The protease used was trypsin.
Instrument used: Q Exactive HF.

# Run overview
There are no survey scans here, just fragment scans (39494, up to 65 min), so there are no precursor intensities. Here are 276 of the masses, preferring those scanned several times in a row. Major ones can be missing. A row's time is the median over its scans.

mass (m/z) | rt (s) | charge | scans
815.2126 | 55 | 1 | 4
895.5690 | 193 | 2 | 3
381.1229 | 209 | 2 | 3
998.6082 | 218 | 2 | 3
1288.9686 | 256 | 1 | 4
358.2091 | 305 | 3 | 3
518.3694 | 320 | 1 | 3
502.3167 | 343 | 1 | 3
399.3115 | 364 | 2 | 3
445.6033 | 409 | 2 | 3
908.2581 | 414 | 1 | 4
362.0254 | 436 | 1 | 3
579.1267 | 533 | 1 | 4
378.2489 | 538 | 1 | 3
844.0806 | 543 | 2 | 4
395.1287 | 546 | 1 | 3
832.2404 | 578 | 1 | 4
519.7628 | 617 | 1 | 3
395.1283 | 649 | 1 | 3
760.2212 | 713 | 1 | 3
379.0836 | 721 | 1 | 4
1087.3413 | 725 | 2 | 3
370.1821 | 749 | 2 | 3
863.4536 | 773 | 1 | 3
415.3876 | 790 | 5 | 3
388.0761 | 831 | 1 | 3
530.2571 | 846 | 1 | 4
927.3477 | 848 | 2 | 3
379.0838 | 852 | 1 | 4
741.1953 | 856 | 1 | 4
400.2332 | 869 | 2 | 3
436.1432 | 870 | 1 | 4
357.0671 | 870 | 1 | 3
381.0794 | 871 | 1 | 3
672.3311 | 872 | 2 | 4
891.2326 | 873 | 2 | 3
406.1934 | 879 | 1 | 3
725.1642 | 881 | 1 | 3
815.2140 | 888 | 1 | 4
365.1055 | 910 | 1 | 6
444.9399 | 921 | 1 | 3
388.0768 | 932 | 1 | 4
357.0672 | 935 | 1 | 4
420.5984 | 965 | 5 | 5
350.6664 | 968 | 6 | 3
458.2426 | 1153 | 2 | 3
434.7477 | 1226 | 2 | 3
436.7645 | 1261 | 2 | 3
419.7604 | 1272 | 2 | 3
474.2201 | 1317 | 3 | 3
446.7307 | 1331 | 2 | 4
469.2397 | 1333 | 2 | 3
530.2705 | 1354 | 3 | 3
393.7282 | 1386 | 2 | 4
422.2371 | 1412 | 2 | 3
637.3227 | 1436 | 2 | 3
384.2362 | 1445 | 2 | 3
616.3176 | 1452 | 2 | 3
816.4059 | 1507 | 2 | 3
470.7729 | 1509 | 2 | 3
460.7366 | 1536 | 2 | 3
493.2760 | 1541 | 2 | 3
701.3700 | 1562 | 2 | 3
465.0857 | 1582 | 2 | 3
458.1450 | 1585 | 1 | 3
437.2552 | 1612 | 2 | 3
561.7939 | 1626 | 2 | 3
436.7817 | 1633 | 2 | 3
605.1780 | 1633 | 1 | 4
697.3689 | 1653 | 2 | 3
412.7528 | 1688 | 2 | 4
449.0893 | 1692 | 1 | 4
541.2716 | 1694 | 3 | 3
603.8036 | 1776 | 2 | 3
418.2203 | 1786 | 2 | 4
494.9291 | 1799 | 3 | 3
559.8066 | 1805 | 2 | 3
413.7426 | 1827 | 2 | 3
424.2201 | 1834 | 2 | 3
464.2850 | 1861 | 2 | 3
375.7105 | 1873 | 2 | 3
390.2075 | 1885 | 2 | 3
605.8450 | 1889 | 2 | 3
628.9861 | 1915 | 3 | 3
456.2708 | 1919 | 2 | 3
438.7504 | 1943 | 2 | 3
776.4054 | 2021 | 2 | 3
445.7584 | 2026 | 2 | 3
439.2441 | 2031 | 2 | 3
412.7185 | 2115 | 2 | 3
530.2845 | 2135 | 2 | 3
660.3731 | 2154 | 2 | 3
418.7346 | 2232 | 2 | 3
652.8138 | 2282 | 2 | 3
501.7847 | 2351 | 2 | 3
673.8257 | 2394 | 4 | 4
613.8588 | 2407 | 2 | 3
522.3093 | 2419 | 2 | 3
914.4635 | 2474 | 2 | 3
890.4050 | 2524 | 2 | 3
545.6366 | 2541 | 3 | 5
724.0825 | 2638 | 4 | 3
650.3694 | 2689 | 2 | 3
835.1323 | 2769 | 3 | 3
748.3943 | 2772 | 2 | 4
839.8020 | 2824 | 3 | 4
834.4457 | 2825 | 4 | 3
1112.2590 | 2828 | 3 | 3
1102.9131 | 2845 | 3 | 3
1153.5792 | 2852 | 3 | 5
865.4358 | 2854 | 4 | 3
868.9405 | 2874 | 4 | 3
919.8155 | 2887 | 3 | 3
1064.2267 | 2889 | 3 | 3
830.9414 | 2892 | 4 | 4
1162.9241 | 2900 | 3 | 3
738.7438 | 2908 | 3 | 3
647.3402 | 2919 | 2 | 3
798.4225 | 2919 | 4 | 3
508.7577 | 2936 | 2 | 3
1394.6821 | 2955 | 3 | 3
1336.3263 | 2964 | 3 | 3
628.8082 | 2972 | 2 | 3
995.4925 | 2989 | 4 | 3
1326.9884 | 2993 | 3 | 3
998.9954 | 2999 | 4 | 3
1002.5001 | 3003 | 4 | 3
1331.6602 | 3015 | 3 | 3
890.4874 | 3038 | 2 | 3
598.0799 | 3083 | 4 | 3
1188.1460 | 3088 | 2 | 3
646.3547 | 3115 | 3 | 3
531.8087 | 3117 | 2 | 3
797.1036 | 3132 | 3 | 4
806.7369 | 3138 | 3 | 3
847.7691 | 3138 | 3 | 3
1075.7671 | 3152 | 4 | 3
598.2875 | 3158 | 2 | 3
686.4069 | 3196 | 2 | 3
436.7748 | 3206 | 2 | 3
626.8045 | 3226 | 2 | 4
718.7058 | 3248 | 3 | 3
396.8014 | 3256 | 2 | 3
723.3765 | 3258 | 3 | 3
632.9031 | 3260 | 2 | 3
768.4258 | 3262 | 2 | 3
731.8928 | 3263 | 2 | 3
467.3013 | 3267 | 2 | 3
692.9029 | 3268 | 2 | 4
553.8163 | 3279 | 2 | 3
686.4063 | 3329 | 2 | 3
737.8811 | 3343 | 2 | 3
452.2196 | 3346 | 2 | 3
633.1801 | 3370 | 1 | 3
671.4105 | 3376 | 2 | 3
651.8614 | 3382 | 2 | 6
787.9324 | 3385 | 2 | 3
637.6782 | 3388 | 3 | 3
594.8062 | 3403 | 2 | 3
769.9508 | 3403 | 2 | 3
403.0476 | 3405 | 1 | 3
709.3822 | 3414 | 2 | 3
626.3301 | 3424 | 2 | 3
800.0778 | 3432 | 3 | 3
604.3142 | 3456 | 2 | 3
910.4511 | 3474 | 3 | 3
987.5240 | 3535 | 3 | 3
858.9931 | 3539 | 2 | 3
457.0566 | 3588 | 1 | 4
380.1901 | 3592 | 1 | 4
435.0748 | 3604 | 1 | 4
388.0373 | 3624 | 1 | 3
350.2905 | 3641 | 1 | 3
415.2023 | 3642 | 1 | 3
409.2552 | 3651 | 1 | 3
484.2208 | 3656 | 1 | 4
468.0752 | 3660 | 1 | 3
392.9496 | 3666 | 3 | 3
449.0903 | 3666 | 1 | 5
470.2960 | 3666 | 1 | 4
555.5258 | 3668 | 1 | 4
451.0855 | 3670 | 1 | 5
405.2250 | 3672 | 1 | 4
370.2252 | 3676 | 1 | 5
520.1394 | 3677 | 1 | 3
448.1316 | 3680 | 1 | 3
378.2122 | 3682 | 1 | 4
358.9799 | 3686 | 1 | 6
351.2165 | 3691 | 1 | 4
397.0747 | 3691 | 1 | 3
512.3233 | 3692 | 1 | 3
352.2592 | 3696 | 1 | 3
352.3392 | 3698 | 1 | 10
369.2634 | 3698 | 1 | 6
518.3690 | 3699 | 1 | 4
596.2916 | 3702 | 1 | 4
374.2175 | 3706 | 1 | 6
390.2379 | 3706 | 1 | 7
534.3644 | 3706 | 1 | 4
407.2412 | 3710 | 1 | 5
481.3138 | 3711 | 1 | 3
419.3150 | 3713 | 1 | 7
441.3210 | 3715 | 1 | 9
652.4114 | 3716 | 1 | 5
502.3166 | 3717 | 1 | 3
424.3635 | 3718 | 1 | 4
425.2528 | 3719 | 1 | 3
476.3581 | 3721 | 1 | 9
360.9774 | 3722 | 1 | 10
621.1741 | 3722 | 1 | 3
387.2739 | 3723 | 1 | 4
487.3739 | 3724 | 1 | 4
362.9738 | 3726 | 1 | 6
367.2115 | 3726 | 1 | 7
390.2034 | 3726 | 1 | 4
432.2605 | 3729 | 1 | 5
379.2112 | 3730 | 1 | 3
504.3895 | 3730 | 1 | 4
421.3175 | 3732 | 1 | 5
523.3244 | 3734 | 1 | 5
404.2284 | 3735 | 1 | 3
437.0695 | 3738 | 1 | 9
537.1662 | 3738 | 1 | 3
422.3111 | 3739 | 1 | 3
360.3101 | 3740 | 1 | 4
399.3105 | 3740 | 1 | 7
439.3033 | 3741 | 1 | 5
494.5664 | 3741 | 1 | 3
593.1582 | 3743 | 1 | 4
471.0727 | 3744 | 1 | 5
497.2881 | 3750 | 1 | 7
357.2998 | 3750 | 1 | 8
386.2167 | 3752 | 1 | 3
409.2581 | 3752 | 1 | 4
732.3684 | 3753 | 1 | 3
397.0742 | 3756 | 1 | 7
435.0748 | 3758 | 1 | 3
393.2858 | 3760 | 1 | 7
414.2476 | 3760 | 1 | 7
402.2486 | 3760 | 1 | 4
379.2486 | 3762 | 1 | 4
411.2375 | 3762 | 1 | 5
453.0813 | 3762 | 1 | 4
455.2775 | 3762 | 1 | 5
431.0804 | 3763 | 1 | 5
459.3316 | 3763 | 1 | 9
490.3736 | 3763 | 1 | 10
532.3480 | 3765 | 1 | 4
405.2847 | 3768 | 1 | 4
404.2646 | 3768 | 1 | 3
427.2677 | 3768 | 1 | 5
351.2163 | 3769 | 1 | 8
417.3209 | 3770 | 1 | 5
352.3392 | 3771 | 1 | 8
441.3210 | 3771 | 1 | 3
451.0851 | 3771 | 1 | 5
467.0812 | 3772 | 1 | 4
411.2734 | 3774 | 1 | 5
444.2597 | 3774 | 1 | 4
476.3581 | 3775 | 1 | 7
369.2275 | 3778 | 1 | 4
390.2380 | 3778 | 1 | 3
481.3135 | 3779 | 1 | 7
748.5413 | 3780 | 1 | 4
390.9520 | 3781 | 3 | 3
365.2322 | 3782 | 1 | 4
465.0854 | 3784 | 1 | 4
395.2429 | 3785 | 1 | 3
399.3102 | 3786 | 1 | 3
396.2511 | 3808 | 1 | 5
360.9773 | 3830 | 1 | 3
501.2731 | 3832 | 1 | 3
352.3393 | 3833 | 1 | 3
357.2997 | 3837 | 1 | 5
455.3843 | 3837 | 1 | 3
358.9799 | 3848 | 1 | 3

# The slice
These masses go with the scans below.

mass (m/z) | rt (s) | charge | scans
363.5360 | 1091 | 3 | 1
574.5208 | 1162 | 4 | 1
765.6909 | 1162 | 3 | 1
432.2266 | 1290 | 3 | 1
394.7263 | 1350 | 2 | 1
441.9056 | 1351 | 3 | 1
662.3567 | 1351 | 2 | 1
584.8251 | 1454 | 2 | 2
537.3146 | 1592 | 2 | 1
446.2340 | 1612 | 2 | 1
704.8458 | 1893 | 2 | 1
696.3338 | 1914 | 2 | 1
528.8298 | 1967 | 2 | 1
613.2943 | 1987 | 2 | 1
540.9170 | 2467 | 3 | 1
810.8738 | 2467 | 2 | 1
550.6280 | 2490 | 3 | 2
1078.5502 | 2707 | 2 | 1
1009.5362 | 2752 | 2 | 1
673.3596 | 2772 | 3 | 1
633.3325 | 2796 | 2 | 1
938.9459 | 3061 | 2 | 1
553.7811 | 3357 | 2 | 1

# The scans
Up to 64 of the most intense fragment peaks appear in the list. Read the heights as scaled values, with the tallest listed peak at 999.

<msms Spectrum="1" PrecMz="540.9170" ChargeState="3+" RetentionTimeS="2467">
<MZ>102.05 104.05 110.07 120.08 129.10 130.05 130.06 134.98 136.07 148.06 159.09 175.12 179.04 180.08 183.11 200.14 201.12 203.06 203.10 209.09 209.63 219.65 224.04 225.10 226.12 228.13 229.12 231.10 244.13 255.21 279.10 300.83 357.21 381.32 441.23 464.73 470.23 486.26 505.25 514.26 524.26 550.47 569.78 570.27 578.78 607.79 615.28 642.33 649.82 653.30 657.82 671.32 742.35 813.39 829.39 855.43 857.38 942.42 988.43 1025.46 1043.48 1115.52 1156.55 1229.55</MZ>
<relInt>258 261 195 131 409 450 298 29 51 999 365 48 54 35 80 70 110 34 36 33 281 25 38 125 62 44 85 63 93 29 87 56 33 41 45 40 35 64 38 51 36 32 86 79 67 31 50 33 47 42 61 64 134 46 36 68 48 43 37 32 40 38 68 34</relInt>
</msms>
Putative IDs:
- IDKEGVFHTEWME (confidence 99%)
Explained peaks: 102.05 = E immonium, 104.05 = M immonium, 110.07 = H immonium, 120.08 = F immonium, 130.05 = y1-H2O, 148.06 = y1, 159.09 = W immonium, 201.12 = a2, 203.10 = internal TE-CO, 229.12 = b2, 231.10 = internal TE, 244.13 = internal DK, 279.10 = y2, 357.21 = b3, 486.26 = b4, 505.25 = b9-H2O^2, 514.26 = b9^2, 569.78 = b10-H2O^2, 570.27 = b10-NH3^2, 578.78 = b10^2, 1156.55 = b10

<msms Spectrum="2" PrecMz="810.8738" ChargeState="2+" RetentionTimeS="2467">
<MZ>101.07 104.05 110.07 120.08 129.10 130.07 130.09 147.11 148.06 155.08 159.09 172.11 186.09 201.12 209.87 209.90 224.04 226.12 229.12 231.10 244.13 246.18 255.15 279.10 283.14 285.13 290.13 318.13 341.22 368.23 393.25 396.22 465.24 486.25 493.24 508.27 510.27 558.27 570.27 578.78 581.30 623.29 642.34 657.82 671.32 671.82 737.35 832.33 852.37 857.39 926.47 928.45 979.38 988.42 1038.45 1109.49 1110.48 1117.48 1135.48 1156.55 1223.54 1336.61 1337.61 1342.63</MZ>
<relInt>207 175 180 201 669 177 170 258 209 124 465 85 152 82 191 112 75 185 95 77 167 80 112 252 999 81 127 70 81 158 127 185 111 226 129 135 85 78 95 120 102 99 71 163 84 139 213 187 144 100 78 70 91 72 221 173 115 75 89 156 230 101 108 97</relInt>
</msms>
The same neutral mass as scan 1, in a different charge state and at about the same time. Recurring here: scan 1's b2, b4, b10, b10^2, y1 and y2.
Putative IDs:
- IDKEGVFHTEWME (confidence 99%)
Explained peaks: 104.05 = M immonium, 110.07 = H immonium, 120.08 = F immonium, 148.06 = y1, 159.09 = W immonium, 201.12 = a2, 229.12 = b2, 279.10 = y2, 486.25 = b4, 570.27 = b10-NH3^2, 578.78 = b10^2, 642.34 = b6, 671.82 = b11^2, 737.35 = b12^2, 832.33 = y6, 926.47 = b8, 979.38 = y7, 1117.48 = y9-H2O, 1135.48 = y9, 1156.55 = b10, 1342.63 = b11

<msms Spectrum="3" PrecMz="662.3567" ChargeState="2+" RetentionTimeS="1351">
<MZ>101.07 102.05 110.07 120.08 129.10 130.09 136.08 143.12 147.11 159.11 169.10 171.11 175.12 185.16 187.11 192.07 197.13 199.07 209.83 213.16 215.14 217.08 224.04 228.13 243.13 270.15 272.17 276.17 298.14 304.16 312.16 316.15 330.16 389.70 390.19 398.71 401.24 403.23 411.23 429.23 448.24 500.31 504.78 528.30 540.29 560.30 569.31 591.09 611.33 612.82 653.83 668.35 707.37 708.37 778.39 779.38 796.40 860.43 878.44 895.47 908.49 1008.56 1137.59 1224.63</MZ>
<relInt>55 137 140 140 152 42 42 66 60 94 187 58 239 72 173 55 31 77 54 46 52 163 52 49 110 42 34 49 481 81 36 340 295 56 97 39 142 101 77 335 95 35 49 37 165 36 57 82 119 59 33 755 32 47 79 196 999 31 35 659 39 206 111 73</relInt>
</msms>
Putative IDs:
- VSELVQGAHVER (confidence 99%)
Explained peaks: 101.07 = Q immonium, 102.05 = E immonium, 110.07 = H immonium, 159.11 = a2, 169.10 = b2-H2O, 175.12 = y1, 185.16 = internal LV-CO, 187.11 = b2, 199.07 = internal SE-H2O, 213.16 = internal LV, 215.14 = internal EL-CO, 217.08 = internal SE, 228.13 = internal VQ, 243.13 = internal EL, 298.14 = b3-H2O, 304.16 = y2, 312.16 = internal SEL-H2O, 316.15 = b3, 330.16 = internal SEL, 389.70 = y7-H2O^2, 390.19 = y7-NH3^2, 398.71 = y7^2, 401.24 = a4, 403.23 = y3, 411.23 = b4-H2O, 429.23 = b4, 448.24 = y8^2, 500.31 = a5, 504.78 = y9^2, 528.30 = b5, 540.29 = y4, 560.30 = y10-H2O^2, 569.31 = y10^2, 611.33 = y5, 612.82 = y11^2, 653.83 = p-NH3^2, 668.35 = y6, 778.39 = y7-H2O, 779.38 = y7-NH3, 796.40 = y7, 878.44 = y8-NH3, 895.47 = y8, 1008.56 = y9, 1137.59 = y10, 1224.63 = y11

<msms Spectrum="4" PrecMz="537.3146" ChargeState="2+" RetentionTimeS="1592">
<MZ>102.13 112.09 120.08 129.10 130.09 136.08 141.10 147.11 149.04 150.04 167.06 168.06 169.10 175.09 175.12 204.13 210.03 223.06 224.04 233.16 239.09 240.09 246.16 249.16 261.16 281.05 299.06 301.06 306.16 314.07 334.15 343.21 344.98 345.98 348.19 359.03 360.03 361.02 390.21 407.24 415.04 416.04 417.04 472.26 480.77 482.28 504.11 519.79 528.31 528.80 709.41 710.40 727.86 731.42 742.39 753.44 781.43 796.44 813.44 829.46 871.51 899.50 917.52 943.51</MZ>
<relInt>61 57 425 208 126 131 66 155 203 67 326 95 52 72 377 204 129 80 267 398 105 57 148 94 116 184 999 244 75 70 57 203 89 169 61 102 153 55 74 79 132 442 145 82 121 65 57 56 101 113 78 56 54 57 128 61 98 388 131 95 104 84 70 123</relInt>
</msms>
Putative IDs:
- LFSNLRPAR (confidence 90%)
Explained peaks: 112.09 = R-NH3 immonium, 120.08 = F immonium, 175.12 = y1, 233.16 = a2, 246.16 = y2, 261.16 = b2, 343.21 = y3, 348.19 = b3, 407.24 = y7^2, 472.26 = y8-NH3^2, 480.77 = y8^2, 482.28 = y4-NH3, 528.31 = p-H2O^2, 528.80 = p-NH3^2, 709.41 = y6-NH3, 731.42 = b6, 796.44 = y7-NH3, 871.51 = a8, 899.50 = b8, 943.51 = y8-NH3

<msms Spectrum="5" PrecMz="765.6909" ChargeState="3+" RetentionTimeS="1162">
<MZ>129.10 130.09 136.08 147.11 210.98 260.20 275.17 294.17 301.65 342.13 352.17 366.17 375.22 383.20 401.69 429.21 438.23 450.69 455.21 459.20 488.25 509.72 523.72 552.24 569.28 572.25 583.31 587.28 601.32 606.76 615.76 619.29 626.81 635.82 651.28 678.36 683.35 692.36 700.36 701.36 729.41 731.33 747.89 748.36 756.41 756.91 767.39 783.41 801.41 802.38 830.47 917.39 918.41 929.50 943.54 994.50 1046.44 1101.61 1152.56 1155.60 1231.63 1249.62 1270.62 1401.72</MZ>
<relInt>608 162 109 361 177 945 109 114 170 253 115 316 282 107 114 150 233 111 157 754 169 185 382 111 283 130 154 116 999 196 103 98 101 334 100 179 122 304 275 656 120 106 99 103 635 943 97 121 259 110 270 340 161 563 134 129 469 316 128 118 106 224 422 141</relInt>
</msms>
Putative IDs:
- RHGHNEADEPSATQPVMYQK (confidence 99%)
Explained peaks: 129.10 = y1-H2O, 130.09 = y1-NH3, 136.08 = Y immonium, 147.11 = y1, 275.17 = y2, 294.17 = b2, 301.65 = b5^2, 342.13 = internal DEP, 366.17 = b6^2, 383.20 = y6^2, 401.69 = b7^2, 438.23 = y3, 450.69 = b8-NH3^2, 459.20 = b8^2, 488.25 = b4, 523.72 = b9^2, 552.24 = y4-NH3, 569.28 = y4, 572.25 = b10^2, 606.76 = b11-H2O^2, 615.76 = b11^2, 619.29 = internal PVMYQ, 651.28 = b12^2, 731.33 = b6, 748.36 = y6-NH3, 917.39 = b8, 994.50 = y8, 1046.44 = b9, 1152.56 = y10, 1249.62 = y11

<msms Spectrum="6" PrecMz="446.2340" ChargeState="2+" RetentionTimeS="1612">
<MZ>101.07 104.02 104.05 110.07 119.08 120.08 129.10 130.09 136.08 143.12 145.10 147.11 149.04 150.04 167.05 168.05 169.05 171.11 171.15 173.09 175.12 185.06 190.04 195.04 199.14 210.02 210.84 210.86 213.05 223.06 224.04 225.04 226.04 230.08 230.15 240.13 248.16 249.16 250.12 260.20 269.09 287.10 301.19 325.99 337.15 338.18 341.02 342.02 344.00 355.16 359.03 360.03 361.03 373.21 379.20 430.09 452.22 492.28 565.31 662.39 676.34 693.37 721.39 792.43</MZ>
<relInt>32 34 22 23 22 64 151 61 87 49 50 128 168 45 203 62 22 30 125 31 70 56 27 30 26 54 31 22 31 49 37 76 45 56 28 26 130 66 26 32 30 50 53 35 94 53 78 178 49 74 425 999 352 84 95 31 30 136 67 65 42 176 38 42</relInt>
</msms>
Putative IDs:
- DNGIIMTK (confidence 90%)
Explained peaks: 104.05 = M immonium, 129.10 = y1-H2O, 130.09 = y1-NH3, 147.11 = y1, 213.05 = b2-NH3, 230.08 = b2, 230.15 = y2-H2O, 248.16 = y2, 269.09 = b3-H2O, 287.10 = b3, 379.20 = y3, 492.28 = y4, 662.39 = y6

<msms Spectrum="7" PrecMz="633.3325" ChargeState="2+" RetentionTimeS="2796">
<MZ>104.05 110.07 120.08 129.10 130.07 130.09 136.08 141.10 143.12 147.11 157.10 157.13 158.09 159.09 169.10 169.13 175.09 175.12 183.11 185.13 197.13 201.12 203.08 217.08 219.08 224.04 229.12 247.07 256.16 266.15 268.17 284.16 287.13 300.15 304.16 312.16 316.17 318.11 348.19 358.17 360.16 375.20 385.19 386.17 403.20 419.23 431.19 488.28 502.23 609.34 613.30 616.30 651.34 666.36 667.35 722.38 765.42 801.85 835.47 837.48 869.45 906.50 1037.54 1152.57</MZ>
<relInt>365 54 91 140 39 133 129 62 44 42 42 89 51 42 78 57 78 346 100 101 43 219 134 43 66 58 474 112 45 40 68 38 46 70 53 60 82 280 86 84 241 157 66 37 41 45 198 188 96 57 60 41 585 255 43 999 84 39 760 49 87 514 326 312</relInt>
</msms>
Putative IDs:
- IDMALAYIAER (confidence 99%)
Explained peaks: 104.05 = M immonium, 136.08 = Y immonium, 157.13 = internal AL-CO, 158.09 = y1-NH3, 175.09 = internal MA-CO, 175.12 = y1, 185.13 = internal AL, 201.12 = a2, 203.08 = internal MA, 219.08 = internal DM-CO, 229.12 = b2, 247.07 = internal DM, 256.16 = internal ALA, 287.13 = y2-NH3, 304.16 = y2, 316.17 = internal MAL, 318.11 = internal DMA, 348.19 = internal LAY, 358.17 = y3-NH3, 360.16 = b3, 375.20 = y3, 403.20 = a4, 419.23 = internal ALAY, 431.19 = b4, 488.28 = y4, 651.34 = y5, 722.38 = y6, 835.47 = y7, 906.50 = y8, 1037.54 = y9, 1152.57 = y10

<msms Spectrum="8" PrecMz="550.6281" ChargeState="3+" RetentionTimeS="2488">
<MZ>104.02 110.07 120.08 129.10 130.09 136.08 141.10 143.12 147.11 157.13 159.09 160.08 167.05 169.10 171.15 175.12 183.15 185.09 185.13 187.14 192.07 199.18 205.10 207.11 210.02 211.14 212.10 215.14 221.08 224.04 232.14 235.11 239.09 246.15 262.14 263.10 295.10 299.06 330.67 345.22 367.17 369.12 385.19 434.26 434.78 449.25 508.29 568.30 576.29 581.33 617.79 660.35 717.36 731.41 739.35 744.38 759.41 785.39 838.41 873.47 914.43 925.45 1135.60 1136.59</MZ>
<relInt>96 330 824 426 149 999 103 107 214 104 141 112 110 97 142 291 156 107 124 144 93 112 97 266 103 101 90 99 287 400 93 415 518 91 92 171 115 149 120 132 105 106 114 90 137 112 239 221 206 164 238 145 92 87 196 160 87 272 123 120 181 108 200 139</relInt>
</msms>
Putative IDs:
- TPIHPNVFYFSTVK (confidence 99%)
Explained peaks: 110.07 = H immonium, 120.08 = F immonium, 129.10 = y1-H2O, 130.09 = y1-NH3, 136.08 = Y immonium, 147.11 = y1, 330.67 = b6^2, 434.26 = y4, 449.25 = b4, 581.33 = y5, 660.35 = b6, 744.38 = y6, 759.41 = b7

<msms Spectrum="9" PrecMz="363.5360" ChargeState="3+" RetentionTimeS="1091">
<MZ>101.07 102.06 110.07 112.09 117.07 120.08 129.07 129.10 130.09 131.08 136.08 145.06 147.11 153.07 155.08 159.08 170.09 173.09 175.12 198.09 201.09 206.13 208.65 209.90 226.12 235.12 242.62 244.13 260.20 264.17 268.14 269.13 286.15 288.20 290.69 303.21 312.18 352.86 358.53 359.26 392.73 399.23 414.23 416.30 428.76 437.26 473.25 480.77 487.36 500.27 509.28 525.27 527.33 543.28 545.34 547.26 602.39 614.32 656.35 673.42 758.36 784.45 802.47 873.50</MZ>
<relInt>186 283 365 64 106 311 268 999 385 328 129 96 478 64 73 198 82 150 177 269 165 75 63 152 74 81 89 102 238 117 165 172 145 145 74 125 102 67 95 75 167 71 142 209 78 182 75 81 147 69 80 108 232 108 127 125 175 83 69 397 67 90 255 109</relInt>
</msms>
Putative IDs:
- AGSAEADKVIK (confidence 99%)
Explained peaks: 101.07 = a2, 102.06 = E immonium, 129.07 = b2, 129.10 = y1-H2O, 130.09 = y1-NH3, 147.11 = y1, 198.09 = b3-H2O, 260.20 = y2, 269.13 = b4-H2O, 359.26 = y3, 392.73 = y7-H2O^2, 414.23 = internal ADKV, 437.26 = y8^2, 480.77 = y9^2, 487.36 = y4, 500.27 = y10-H2O^2, 509.28 = y10^2, 602.39 = y5, 673.42 = y6, 784.45 = y7-H2O, 802.47 = y7, 873.50 = y8

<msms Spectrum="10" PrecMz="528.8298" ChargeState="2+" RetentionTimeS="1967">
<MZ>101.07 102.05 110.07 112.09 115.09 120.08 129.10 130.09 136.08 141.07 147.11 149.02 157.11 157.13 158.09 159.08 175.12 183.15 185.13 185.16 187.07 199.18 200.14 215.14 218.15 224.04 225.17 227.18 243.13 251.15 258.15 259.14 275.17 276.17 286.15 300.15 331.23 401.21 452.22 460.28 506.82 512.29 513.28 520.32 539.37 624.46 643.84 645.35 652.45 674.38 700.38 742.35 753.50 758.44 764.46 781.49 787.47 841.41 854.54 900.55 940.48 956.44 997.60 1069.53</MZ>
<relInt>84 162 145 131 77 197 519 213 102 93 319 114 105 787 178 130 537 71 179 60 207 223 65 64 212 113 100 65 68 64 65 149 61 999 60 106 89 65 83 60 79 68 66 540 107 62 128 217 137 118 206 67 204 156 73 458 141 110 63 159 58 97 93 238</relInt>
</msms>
Putative IDs:
- RLLGVLETR (confidence 99%)
Explained peaks: 102.05 = E immonium, 112.09 = R-NH3 immonium, 158.09 = y1-NH3, 175.12 = y1, 259.14 = y2-NH3, 276.17 = y2, 520.32 = p-NH3^2, 539.37 = b5, 624.46 = a6, 652.45 = b6, 674.38 = y6, 764.46 = b7-NH3, 781.49 = b7, 787.47 = y7, 900.55 = y8

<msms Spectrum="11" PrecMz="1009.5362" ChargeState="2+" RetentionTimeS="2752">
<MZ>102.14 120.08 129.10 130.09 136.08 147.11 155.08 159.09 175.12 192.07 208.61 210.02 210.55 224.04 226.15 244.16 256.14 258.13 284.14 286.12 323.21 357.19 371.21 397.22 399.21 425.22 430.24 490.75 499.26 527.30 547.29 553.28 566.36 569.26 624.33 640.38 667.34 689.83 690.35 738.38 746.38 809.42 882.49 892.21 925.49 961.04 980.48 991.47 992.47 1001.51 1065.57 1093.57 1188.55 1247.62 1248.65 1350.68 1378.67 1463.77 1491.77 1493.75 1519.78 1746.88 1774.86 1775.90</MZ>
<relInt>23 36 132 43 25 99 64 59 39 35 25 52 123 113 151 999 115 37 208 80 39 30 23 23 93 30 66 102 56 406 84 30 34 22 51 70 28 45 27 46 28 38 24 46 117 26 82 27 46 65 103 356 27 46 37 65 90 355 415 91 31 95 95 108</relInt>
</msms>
Putative IDs:
- RAEAAPAAAGGGLPGMLPWPK (confidence 99%)
Explained peaks: 129.10 = y1-H2O, 130.09 = y1-NH3, 147.11 = y1, 155.08 = internal PG, 159.09 = W immonium, 226.15 = y2-H2O, 244.16 = y2, 256.14 = internal PW-CO, 284.14 = internal PW, 286.12 = internal PGM, 357.19 = b3, 397.22 = internal LPW, 399.21 = internal LPGM, 425.22 = b10-NH3^2, 430.24 = y3, 490.75 = b12^2, 499.26 = b5, 527.30 = y4, 547.29 = b13^2, 624.33 = b15^2, 640.38 = y5, 667.34 = b7, 689.83 = b16^2, 738.38 = b8, 746.38 = b17^2, 809.42 = b9, 925.49 = y8, 980.48 = b12, 1065.57 = a13, 1093.57 = b13, 1247.62 = b15, 1350.68 = a16, 1378.67 = b16, 1463.77 = a17, 1491.77 = b17, 1519.78 = y16, 1774.86 = b19

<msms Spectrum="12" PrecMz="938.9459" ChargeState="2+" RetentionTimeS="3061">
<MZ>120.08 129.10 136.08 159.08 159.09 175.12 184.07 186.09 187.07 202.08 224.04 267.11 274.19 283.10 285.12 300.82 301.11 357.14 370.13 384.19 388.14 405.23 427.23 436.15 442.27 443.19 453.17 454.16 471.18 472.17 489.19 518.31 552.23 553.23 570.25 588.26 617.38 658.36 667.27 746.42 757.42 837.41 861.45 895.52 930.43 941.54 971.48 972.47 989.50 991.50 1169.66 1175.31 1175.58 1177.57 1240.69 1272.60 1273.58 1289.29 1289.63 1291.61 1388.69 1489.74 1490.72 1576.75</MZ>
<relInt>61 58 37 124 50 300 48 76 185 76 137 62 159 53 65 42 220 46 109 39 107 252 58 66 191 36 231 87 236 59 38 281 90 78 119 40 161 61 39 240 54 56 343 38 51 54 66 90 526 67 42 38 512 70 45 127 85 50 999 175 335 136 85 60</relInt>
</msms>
Putative IDs:
- DANSTVNWQDEVLMVR (confidence 99%)
Explained peaks: 159.08 = a2, 159.09 = W immonium, 175.12 = y1, 184.07 = internal NS-H2O, 186.09 = internal AN, 187.07 = b2, 202.08 = internal NS, 274.19 = y2, 283.10 = b3-H2O, 301.11 = b3, 370.13 = b4-H2O, 388.14 = b4, 405.23 = y3, 471.18 = b5-H2O, 472.17 = b5-NH3, 489.19 = b5, 518.31 = y4, 570.25 = b6-H2O, 588.26 = b6, 617.38 = y5, 746.42 = y6, 861.45 = y7, 930.43 = p-NH3^2, 972.47 = y8-NH3, 989.50 = y8, 1175.58 = y9, 1272.60 = y10-NH3, 1289.63 = y10, 1388.69 = y11, 1489.74 = y12

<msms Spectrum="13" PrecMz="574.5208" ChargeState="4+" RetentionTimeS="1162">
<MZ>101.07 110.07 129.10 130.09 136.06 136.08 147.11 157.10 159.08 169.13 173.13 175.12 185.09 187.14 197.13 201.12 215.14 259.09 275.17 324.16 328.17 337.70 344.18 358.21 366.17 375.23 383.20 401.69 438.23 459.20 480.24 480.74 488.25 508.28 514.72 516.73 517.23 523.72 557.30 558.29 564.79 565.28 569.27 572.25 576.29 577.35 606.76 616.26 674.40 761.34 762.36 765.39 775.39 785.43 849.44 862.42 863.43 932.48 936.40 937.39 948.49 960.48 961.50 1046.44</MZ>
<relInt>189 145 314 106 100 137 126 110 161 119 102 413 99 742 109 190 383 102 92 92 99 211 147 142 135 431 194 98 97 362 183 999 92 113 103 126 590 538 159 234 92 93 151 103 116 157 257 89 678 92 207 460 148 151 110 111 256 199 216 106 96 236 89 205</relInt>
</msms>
The same neutral mass as scan 5, at another charge and at about the same time. Shared peaks include scan 5's b9, b9^2, b10^2, y1, y2, y3, y4 and y6^2.
Putative IDs:
- RHGHNEADEPSATQPVMYQK (confidence 99%)
Explained peaks: 101.07 = Q immonium, 110.07 = H immonium, 129.10 = y1-H2O, 130.09 = y1-NH3, 136.08 = Y immonium, 147.11 = y1, 275.17 = y2, 328.17 = internal PVM, 366.17 = b6^2, 383.20 = y6^2, 401.69 = b7^2, 438.23 = y3, 459.20 = b8^2, 514.72 = b9-H2O^2, 523.72 = b9^2, 569.27 = y4, 572.25 = b10^2, 606.76 = b11-H2O^2, 765.39 = y6, 1046.44 = b9

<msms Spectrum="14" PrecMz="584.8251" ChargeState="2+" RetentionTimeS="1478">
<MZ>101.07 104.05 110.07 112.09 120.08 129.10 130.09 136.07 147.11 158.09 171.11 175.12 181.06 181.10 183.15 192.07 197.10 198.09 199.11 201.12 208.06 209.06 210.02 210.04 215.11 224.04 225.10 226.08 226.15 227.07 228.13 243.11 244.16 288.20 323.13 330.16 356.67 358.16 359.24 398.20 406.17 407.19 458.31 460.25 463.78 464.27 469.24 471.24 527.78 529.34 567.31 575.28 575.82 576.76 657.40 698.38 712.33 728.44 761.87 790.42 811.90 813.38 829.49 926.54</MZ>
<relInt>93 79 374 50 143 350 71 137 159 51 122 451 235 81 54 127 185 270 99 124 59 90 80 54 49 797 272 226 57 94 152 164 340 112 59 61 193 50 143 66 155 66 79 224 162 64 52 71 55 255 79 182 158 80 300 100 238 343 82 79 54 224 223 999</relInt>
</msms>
Putative IDs:
- QNPTAQAVAIR (confidence 99%)
Explained peaks: 101.07 = a1, 112.09 = R-NH3 immonium, 158.09 = y1-NH3, 175.12 = y1, 215.11 = a2, 225.10 = b2-H2O, 226.08 = b2-NH3, 243.11 = b2, 288.20 = y2, 323.13 = b3-NH3, 359.24 = y3, 398.20 = internal PTAQ, 458.31 = y4, 469.24 = internal PTAQA, 529.34 = y5, 575.82 = p-H2O^2, 657.40 = y6, 728.44 = y7, 829.49 = y8, 926.54 = y9

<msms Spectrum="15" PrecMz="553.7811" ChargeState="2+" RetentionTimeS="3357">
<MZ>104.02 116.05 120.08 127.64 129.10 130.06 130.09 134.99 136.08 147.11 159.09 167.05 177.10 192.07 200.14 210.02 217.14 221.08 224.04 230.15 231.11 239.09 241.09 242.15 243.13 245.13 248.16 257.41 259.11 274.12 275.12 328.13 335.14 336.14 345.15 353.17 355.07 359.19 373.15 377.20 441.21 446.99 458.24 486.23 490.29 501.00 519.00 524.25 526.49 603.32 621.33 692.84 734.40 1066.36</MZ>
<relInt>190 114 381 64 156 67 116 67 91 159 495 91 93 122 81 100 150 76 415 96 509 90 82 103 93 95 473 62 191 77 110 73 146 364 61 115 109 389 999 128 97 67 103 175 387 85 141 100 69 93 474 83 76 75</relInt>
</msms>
Putative IDs:
- [-17.0265]-QFNLMLETK (confidence 99%)
Explained peaks: 120.08 = F immonium, 129.10 = y1-H2O, 130.09 = y1-NH3, 147.11 = y1, 217.14 = internal LM-CO, 230.15 = y2-H2O, 231.11 = a2, 241.09 = b2-H2O, 243.13 = internal LE, 245.13 = internal LM, 248.16 = y2, 259.11 = b2, 359.19 = y3-H2O, 373.15 = b3, 377.20 = y3, 458.24 = a4, 486.23 = b4, 490.29 = y4, 603.32 = y5-H2O, 621.33 = y5, 734.40 = y6

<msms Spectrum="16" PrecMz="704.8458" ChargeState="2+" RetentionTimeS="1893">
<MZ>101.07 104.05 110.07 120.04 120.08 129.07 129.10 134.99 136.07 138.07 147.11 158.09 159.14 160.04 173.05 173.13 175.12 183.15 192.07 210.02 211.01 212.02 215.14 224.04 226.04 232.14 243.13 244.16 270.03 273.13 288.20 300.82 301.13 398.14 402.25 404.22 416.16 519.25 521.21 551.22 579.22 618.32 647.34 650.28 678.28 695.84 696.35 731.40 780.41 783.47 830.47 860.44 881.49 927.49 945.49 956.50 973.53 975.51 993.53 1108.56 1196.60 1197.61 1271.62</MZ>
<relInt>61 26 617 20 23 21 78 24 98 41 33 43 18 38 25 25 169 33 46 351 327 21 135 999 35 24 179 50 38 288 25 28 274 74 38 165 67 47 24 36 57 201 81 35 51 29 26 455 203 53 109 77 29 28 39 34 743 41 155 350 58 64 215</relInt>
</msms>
Putative IDs:
- HYDYVIVDTAGR (confidence 99%)
Explained peaks: 101.07 = internal AG-CO, 110.07 = H immonium, 129.07 = internal AG, 136.07 = Y immonium, 158.09 = y1-NH3, 175.12 = y1, 232.14 = y2, 273.13 = a2, 301.13 = b2, 398.14 = b3-H2O, 404.22 = y4, 416.16 = b3, 519.25 = y5, 551.22 = a4, 579.22 = b4, 618.32 = y6, 678.28 = b5, 695.84 = p-H2O^2, 731.40 = y7, 830.47 = y8, 975.51 = y9-H2O, 993.53 = y9, 1108.56 = y10, 1271.62 = y11

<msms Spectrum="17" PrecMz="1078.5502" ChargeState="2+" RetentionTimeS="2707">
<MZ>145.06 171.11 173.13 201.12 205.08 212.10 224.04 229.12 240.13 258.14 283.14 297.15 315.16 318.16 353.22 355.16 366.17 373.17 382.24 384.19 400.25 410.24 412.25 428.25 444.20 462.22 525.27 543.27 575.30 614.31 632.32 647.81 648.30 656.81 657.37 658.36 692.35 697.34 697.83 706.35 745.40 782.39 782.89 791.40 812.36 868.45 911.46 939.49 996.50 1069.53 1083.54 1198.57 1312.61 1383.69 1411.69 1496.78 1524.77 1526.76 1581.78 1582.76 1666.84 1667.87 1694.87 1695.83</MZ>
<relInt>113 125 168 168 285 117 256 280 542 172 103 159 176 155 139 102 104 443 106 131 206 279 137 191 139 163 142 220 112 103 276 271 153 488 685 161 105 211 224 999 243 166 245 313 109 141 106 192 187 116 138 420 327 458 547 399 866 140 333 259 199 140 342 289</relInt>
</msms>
Putative IDs:
- AGTATVRPNAGSDNVLGLGSLDA (confidence 99%)
Explained peaks: 145.06 = internal GS, 171.11 = internal LG, 173.13 = internal TV-CO, 201.12 = internal TV, 205.08 = y2, 212.10 = b3-H2O, 229.12 = internal LD, 240.13 = internal LGS-H2O, 258.14 = internal LGS, 283.14 = b4-H2O, 315.16 = internal GLGS, 318.16 = y3, 373.17 = internal GSLD, 384.19 = b5-H2O, 444.20 = y5-H2O, 462.22 = y5, 575.30 = y6, 614.31 = y7-H2O, 632.32 = y7, 647.81 = b14-H2O^2, 648.30 = b14-NH3^2, 656.81 = b14^2, 657.37 = b7, 697.34 = b15-H2O^2, 697.83 = b15-NH3^2, 706.35 = b15^2, 745.40 = y8, 782.39 = b17-H2O^2, 782.89 = b17-NH3^2, 791.40 = b17^2, 868.45 = b9, 911.46 = b20-NH3^2, 939.49 = b10, 996.50 = b11, 1069.53 = p-H2O^2, 1083.54 = b12, 1198.57 = b13, 1312.61 = b14, 1383.69 = a15, 1411.69 = b15, 1524.77 = b16, 1581.78 = b17, 1694.87 = b18

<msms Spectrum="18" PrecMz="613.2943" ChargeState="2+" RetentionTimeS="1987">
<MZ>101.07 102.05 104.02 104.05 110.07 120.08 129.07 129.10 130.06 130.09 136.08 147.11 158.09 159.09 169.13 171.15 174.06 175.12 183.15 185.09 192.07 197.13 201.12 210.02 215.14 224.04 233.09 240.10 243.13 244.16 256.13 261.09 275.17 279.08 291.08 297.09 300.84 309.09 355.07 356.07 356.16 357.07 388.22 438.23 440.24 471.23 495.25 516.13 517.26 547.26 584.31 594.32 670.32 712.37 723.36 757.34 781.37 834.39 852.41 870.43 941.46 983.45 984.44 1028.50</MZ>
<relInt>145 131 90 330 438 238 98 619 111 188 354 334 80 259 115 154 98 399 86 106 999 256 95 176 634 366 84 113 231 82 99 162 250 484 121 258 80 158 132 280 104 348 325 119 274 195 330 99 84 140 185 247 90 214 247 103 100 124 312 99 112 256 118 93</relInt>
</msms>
Putative IDs:
- ELMEEVGYGAK (confidence 99%)
Explained peaks: 102.05 = a1, 104.05 = M immonium, 129.10 = y1-H2O, 130.09 = y1-NH3, 136.08 = Y immonium, 147.11 = y1, 201.12 = y2-NH3, 215.14 = a2, 243.13 = b2, 275.17 = y3, 356.16 = b3-H2O, 438.23 = y4, 495.25 = y5, 594.32 = y6, 723.36 = y7, 834.39 = y8-H2O, 852.41 = y8, 983.45 = y9

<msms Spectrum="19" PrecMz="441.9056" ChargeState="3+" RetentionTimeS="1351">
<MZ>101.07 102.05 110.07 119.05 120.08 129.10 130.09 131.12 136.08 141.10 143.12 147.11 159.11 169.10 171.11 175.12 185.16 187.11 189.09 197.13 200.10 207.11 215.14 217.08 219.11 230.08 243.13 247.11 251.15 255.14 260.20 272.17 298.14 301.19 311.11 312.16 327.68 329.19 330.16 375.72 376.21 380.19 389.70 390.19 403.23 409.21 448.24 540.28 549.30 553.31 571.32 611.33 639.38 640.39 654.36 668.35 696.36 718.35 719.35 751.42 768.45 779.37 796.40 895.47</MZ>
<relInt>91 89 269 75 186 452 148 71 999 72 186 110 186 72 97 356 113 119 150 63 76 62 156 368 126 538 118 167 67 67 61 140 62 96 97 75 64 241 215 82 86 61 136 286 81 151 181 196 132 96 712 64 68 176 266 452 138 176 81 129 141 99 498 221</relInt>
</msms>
The same neutral mass as scan 3, in a different charge state and at about the same time. Recurring here: that scan's y1, y3, y4, y5, y6, y7, y8 and y8^2.
Putative IDs:
- VSELVQGAHVER (confidence 99%)
Explained peaks: 101.07 = Q immonium, 102.05 = E immonium, 110.07 = H immonium, 159.11 = a2, 169.10 = b2-H2O, 175.12 = y1, 187.11 = b2, 298.14 = b3-H2O, 330.16 = internal SEL, 389.70 = y7-H2O^2, 390.19 = y7-NH3^2, 403.23 = y3, 448.24 = y8^2, 540.28 = y4, 611.33 = y5, 668.35 = y6, 696.36 = b7-NH3, 779.37 = y7-NH3, 796.40 = y7, 895.47 = y8

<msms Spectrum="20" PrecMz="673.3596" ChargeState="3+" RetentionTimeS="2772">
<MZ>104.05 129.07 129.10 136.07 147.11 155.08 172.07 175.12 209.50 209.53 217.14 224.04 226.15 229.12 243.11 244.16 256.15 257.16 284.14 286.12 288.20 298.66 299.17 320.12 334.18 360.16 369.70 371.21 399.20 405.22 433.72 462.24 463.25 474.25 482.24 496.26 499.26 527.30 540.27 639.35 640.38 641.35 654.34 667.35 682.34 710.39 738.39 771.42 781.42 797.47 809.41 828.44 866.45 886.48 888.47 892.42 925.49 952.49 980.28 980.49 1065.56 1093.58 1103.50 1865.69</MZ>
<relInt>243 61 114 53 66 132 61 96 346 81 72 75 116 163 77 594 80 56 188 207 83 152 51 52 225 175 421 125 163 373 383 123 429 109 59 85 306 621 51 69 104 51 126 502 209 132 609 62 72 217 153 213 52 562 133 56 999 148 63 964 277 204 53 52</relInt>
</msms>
The same neutral mass as scan 11, at another charge and at about the same time. Shared peaks include that scan's b9, b12, b13, y1, y2, y4, y5 and y8.
Putative IDs:
- RAEAAPAAAGGGLPGMLPWPK (confidence 99%)
Explained peaks: 104.05 = M immonium, 129.07 = internal AG, 129.10 = y1-H2O, 147.11 = y1, 155.08 = internal PG, 172.07 = internal GGG, 226.15 = y2-H2O, 243.11 = internal AGGG, 244.16 = y2, 256.15 = internal PW-CO, 284.14 = internal PW, 286.12 = internal PGM, 298.66 = b6^2, 334.18 = b7^2, 369.70 = b8^2, 399.20 = internal LPGM, 405.22 = b9^2, 433.72 = b10^2, 462.24 = b11^2, 463.25 = y8^2, 482.24 = b5-NH3, 496.26 = internal PGMLP, 499.26 = b5, 527.30 = y4, 639.35 = a7, 640.38 = y5, 667.35 = b7, 682.34 = internal PGMLPW, 710.39 = a8, 738.39 = b8, 771.42 = y6, 809.41 = b9, 828.44 = y7, 866.45 = b10, 925.49 = y8, 952.49 = a12, 980.49 = b12, 1093.58 = b13

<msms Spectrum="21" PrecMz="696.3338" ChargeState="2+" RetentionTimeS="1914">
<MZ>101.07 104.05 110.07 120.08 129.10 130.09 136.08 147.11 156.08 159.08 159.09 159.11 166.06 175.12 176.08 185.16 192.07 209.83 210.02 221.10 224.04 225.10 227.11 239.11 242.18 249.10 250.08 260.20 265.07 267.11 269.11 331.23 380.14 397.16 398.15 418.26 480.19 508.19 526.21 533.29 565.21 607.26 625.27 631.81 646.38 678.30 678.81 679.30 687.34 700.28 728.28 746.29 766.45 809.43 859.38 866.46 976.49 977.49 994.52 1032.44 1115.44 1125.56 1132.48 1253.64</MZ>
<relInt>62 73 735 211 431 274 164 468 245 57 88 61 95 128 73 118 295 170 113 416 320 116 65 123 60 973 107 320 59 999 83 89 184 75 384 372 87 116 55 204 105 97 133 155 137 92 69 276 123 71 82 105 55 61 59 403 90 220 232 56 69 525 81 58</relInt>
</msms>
Putative IDs:
- EHMQGYIDSALK (confidence 99%)
Explained peaks: 101.07 = Q immonium, 104.05 = M immonium, 110.07 = H immonium, 129.10 = y1-H2O, 130.09 = y1-NH3, 136.08 = Y immonium, 147.11 = y1, 159.08 = internal SA, 239.11 = a2, 242.18 = y2-H2O, 249.10 = b2-H2O, 260.20 = y2, 267.11 = b2, 269.11 = internal HM, 331.23 = y3, 380.14 = b3-H2O, 397.16 = internal HMQ, 398.15 = b3, 418.26 = y4, 480.19 = internal MQGY, 508.19 = b4-H2O, 526.21 = b4, 533.29 = y5, 565.21 = b5-H2O, 631.81 = y11^2, 646.38 = y6, 687.34 = p-H2O^2, 728.28 = b6-H2O, 746.29 = b6, 809.43 = y7, 859.38 = b7, 866.46 = y8, 977.49 = y9-NH3, 994.52 = y9, 1115.44 = b10-NH3, 1125.56 = y10, 1132.48 = b10

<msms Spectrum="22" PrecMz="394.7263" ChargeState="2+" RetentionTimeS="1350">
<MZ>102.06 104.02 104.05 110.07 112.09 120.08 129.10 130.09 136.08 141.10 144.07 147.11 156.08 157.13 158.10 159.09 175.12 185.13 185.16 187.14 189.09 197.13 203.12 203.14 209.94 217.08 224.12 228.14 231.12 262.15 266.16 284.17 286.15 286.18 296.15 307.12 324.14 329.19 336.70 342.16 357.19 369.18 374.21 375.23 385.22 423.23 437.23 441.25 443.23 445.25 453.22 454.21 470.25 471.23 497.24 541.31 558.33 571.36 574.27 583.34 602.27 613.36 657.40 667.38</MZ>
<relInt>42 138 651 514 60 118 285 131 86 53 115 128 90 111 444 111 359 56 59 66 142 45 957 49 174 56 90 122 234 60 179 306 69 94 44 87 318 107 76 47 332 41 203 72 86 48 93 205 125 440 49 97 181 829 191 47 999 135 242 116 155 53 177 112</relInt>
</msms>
Putative IDs:
- VMLAAQR (confidence 85%)
- something else (confidence 15%)
Explained peaks: 104.05 = M immonium, 112.09 = R-NH3 immonium, 175.12 = y1, 203.12 = a2, 231.12 = b2, 286.15 = y2-NH3, 357.19 = y3-NH3, 374.21 = y3, 445.25 = y4, 541.31 = y5-NH3, 558.33 = y5
Looks chimeric with: RAENMLWHK [z=3] - 147.11 = y1, 228.14 = b2, 284.17 = y2, 470.25 = y3, 471.23 = b4, 583.34 = y4, 602.27 = b5

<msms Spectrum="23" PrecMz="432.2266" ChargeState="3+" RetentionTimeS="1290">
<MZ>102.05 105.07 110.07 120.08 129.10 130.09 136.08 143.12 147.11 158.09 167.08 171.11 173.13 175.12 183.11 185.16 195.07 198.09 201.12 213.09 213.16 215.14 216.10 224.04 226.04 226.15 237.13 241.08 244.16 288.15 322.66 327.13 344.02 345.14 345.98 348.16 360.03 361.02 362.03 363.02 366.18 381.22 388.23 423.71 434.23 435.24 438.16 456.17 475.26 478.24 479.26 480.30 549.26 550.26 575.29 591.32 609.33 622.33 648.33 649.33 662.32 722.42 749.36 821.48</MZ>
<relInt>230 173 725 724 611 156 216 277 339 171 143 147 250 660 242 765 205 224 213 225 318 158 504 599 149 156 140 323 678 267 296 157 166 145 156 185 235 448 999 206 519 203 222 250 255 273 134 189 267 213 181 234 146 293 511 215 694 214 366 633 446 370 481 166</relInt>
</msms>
Putative IDs:
- EESQVIEVHPK (confidence 99%)
Explained peaks: 102.05 = a1, 110.07 = H immonium, 129.10 = y1-H2O, 130.09 = y1-NH3, 147.11 = y1, 226.15 = y2-H2O, 241.08 = b2-H2O, 244.16 = y2, 327.13 = internal ESQ-H2O, 345.14 = internal ESQ, 348.16 = internal EVH-H2O, 366.18 = internal EVH, 381.22 = y3, 456.17 = b4-H2O, 479.26 = internal IEVH, 591.32 = y5-H2O, 609.33 = y5, 722.42 = y6, 821.48 = y7
Looks chimeric with: LSSPTMAR [z=2] - 175.12 = y1, 201.12 = b2, 478.24 = y4, 575.29 = y5, 662.32 = y6, 749.36 = y7

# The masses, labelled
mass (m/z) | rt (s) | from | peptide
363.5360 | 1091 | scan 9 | AGSAEADKVIK
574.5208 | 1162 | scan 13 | RHGHNEADEPSATQPVMYQK
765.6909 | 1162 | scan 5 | RHGHNEADEPSATQPVMYQK
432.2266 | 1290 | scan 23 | EESQVIEVHPK
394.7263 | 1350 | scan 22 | VMLAAQR
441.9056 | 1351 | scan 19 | VSELVQGAHVER
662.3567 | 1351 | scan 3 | VSELVQGAHVER
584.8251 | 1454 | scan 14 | QNPTAQAVAIR
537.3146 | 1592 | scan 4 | LFSNLRPAR
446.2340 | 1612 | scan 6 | DNGIIMTK
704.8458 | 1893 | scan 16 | HYDYVIVDTAGR
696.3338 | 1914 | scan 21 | EHMQGYIDSALK
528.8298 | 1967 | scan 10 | RLLGVLETR
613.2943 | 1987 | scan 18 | ELMEEVGYGAK
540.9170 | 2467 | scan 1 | IDKEGVFHTEWME
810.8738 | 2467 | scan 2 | IDKEGVFHTEWME
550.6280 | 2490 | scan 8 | TPIHPNVFYFSTVK
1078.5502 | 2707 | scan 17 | AGTATVRPNAGSDNVLGLGSLDA
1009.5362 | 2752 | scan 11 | RAEAAPAAAGGGLPGMLPWPK
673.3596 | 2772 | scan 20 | RAEAAPAAAGGGLPGMLPWPK
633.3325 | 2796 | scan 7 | IDMALAYIAER
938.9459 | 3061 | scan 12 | DANSTVNWQDEVLMVR
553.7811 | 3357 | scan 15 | [-17.0265]-QFNLMLETK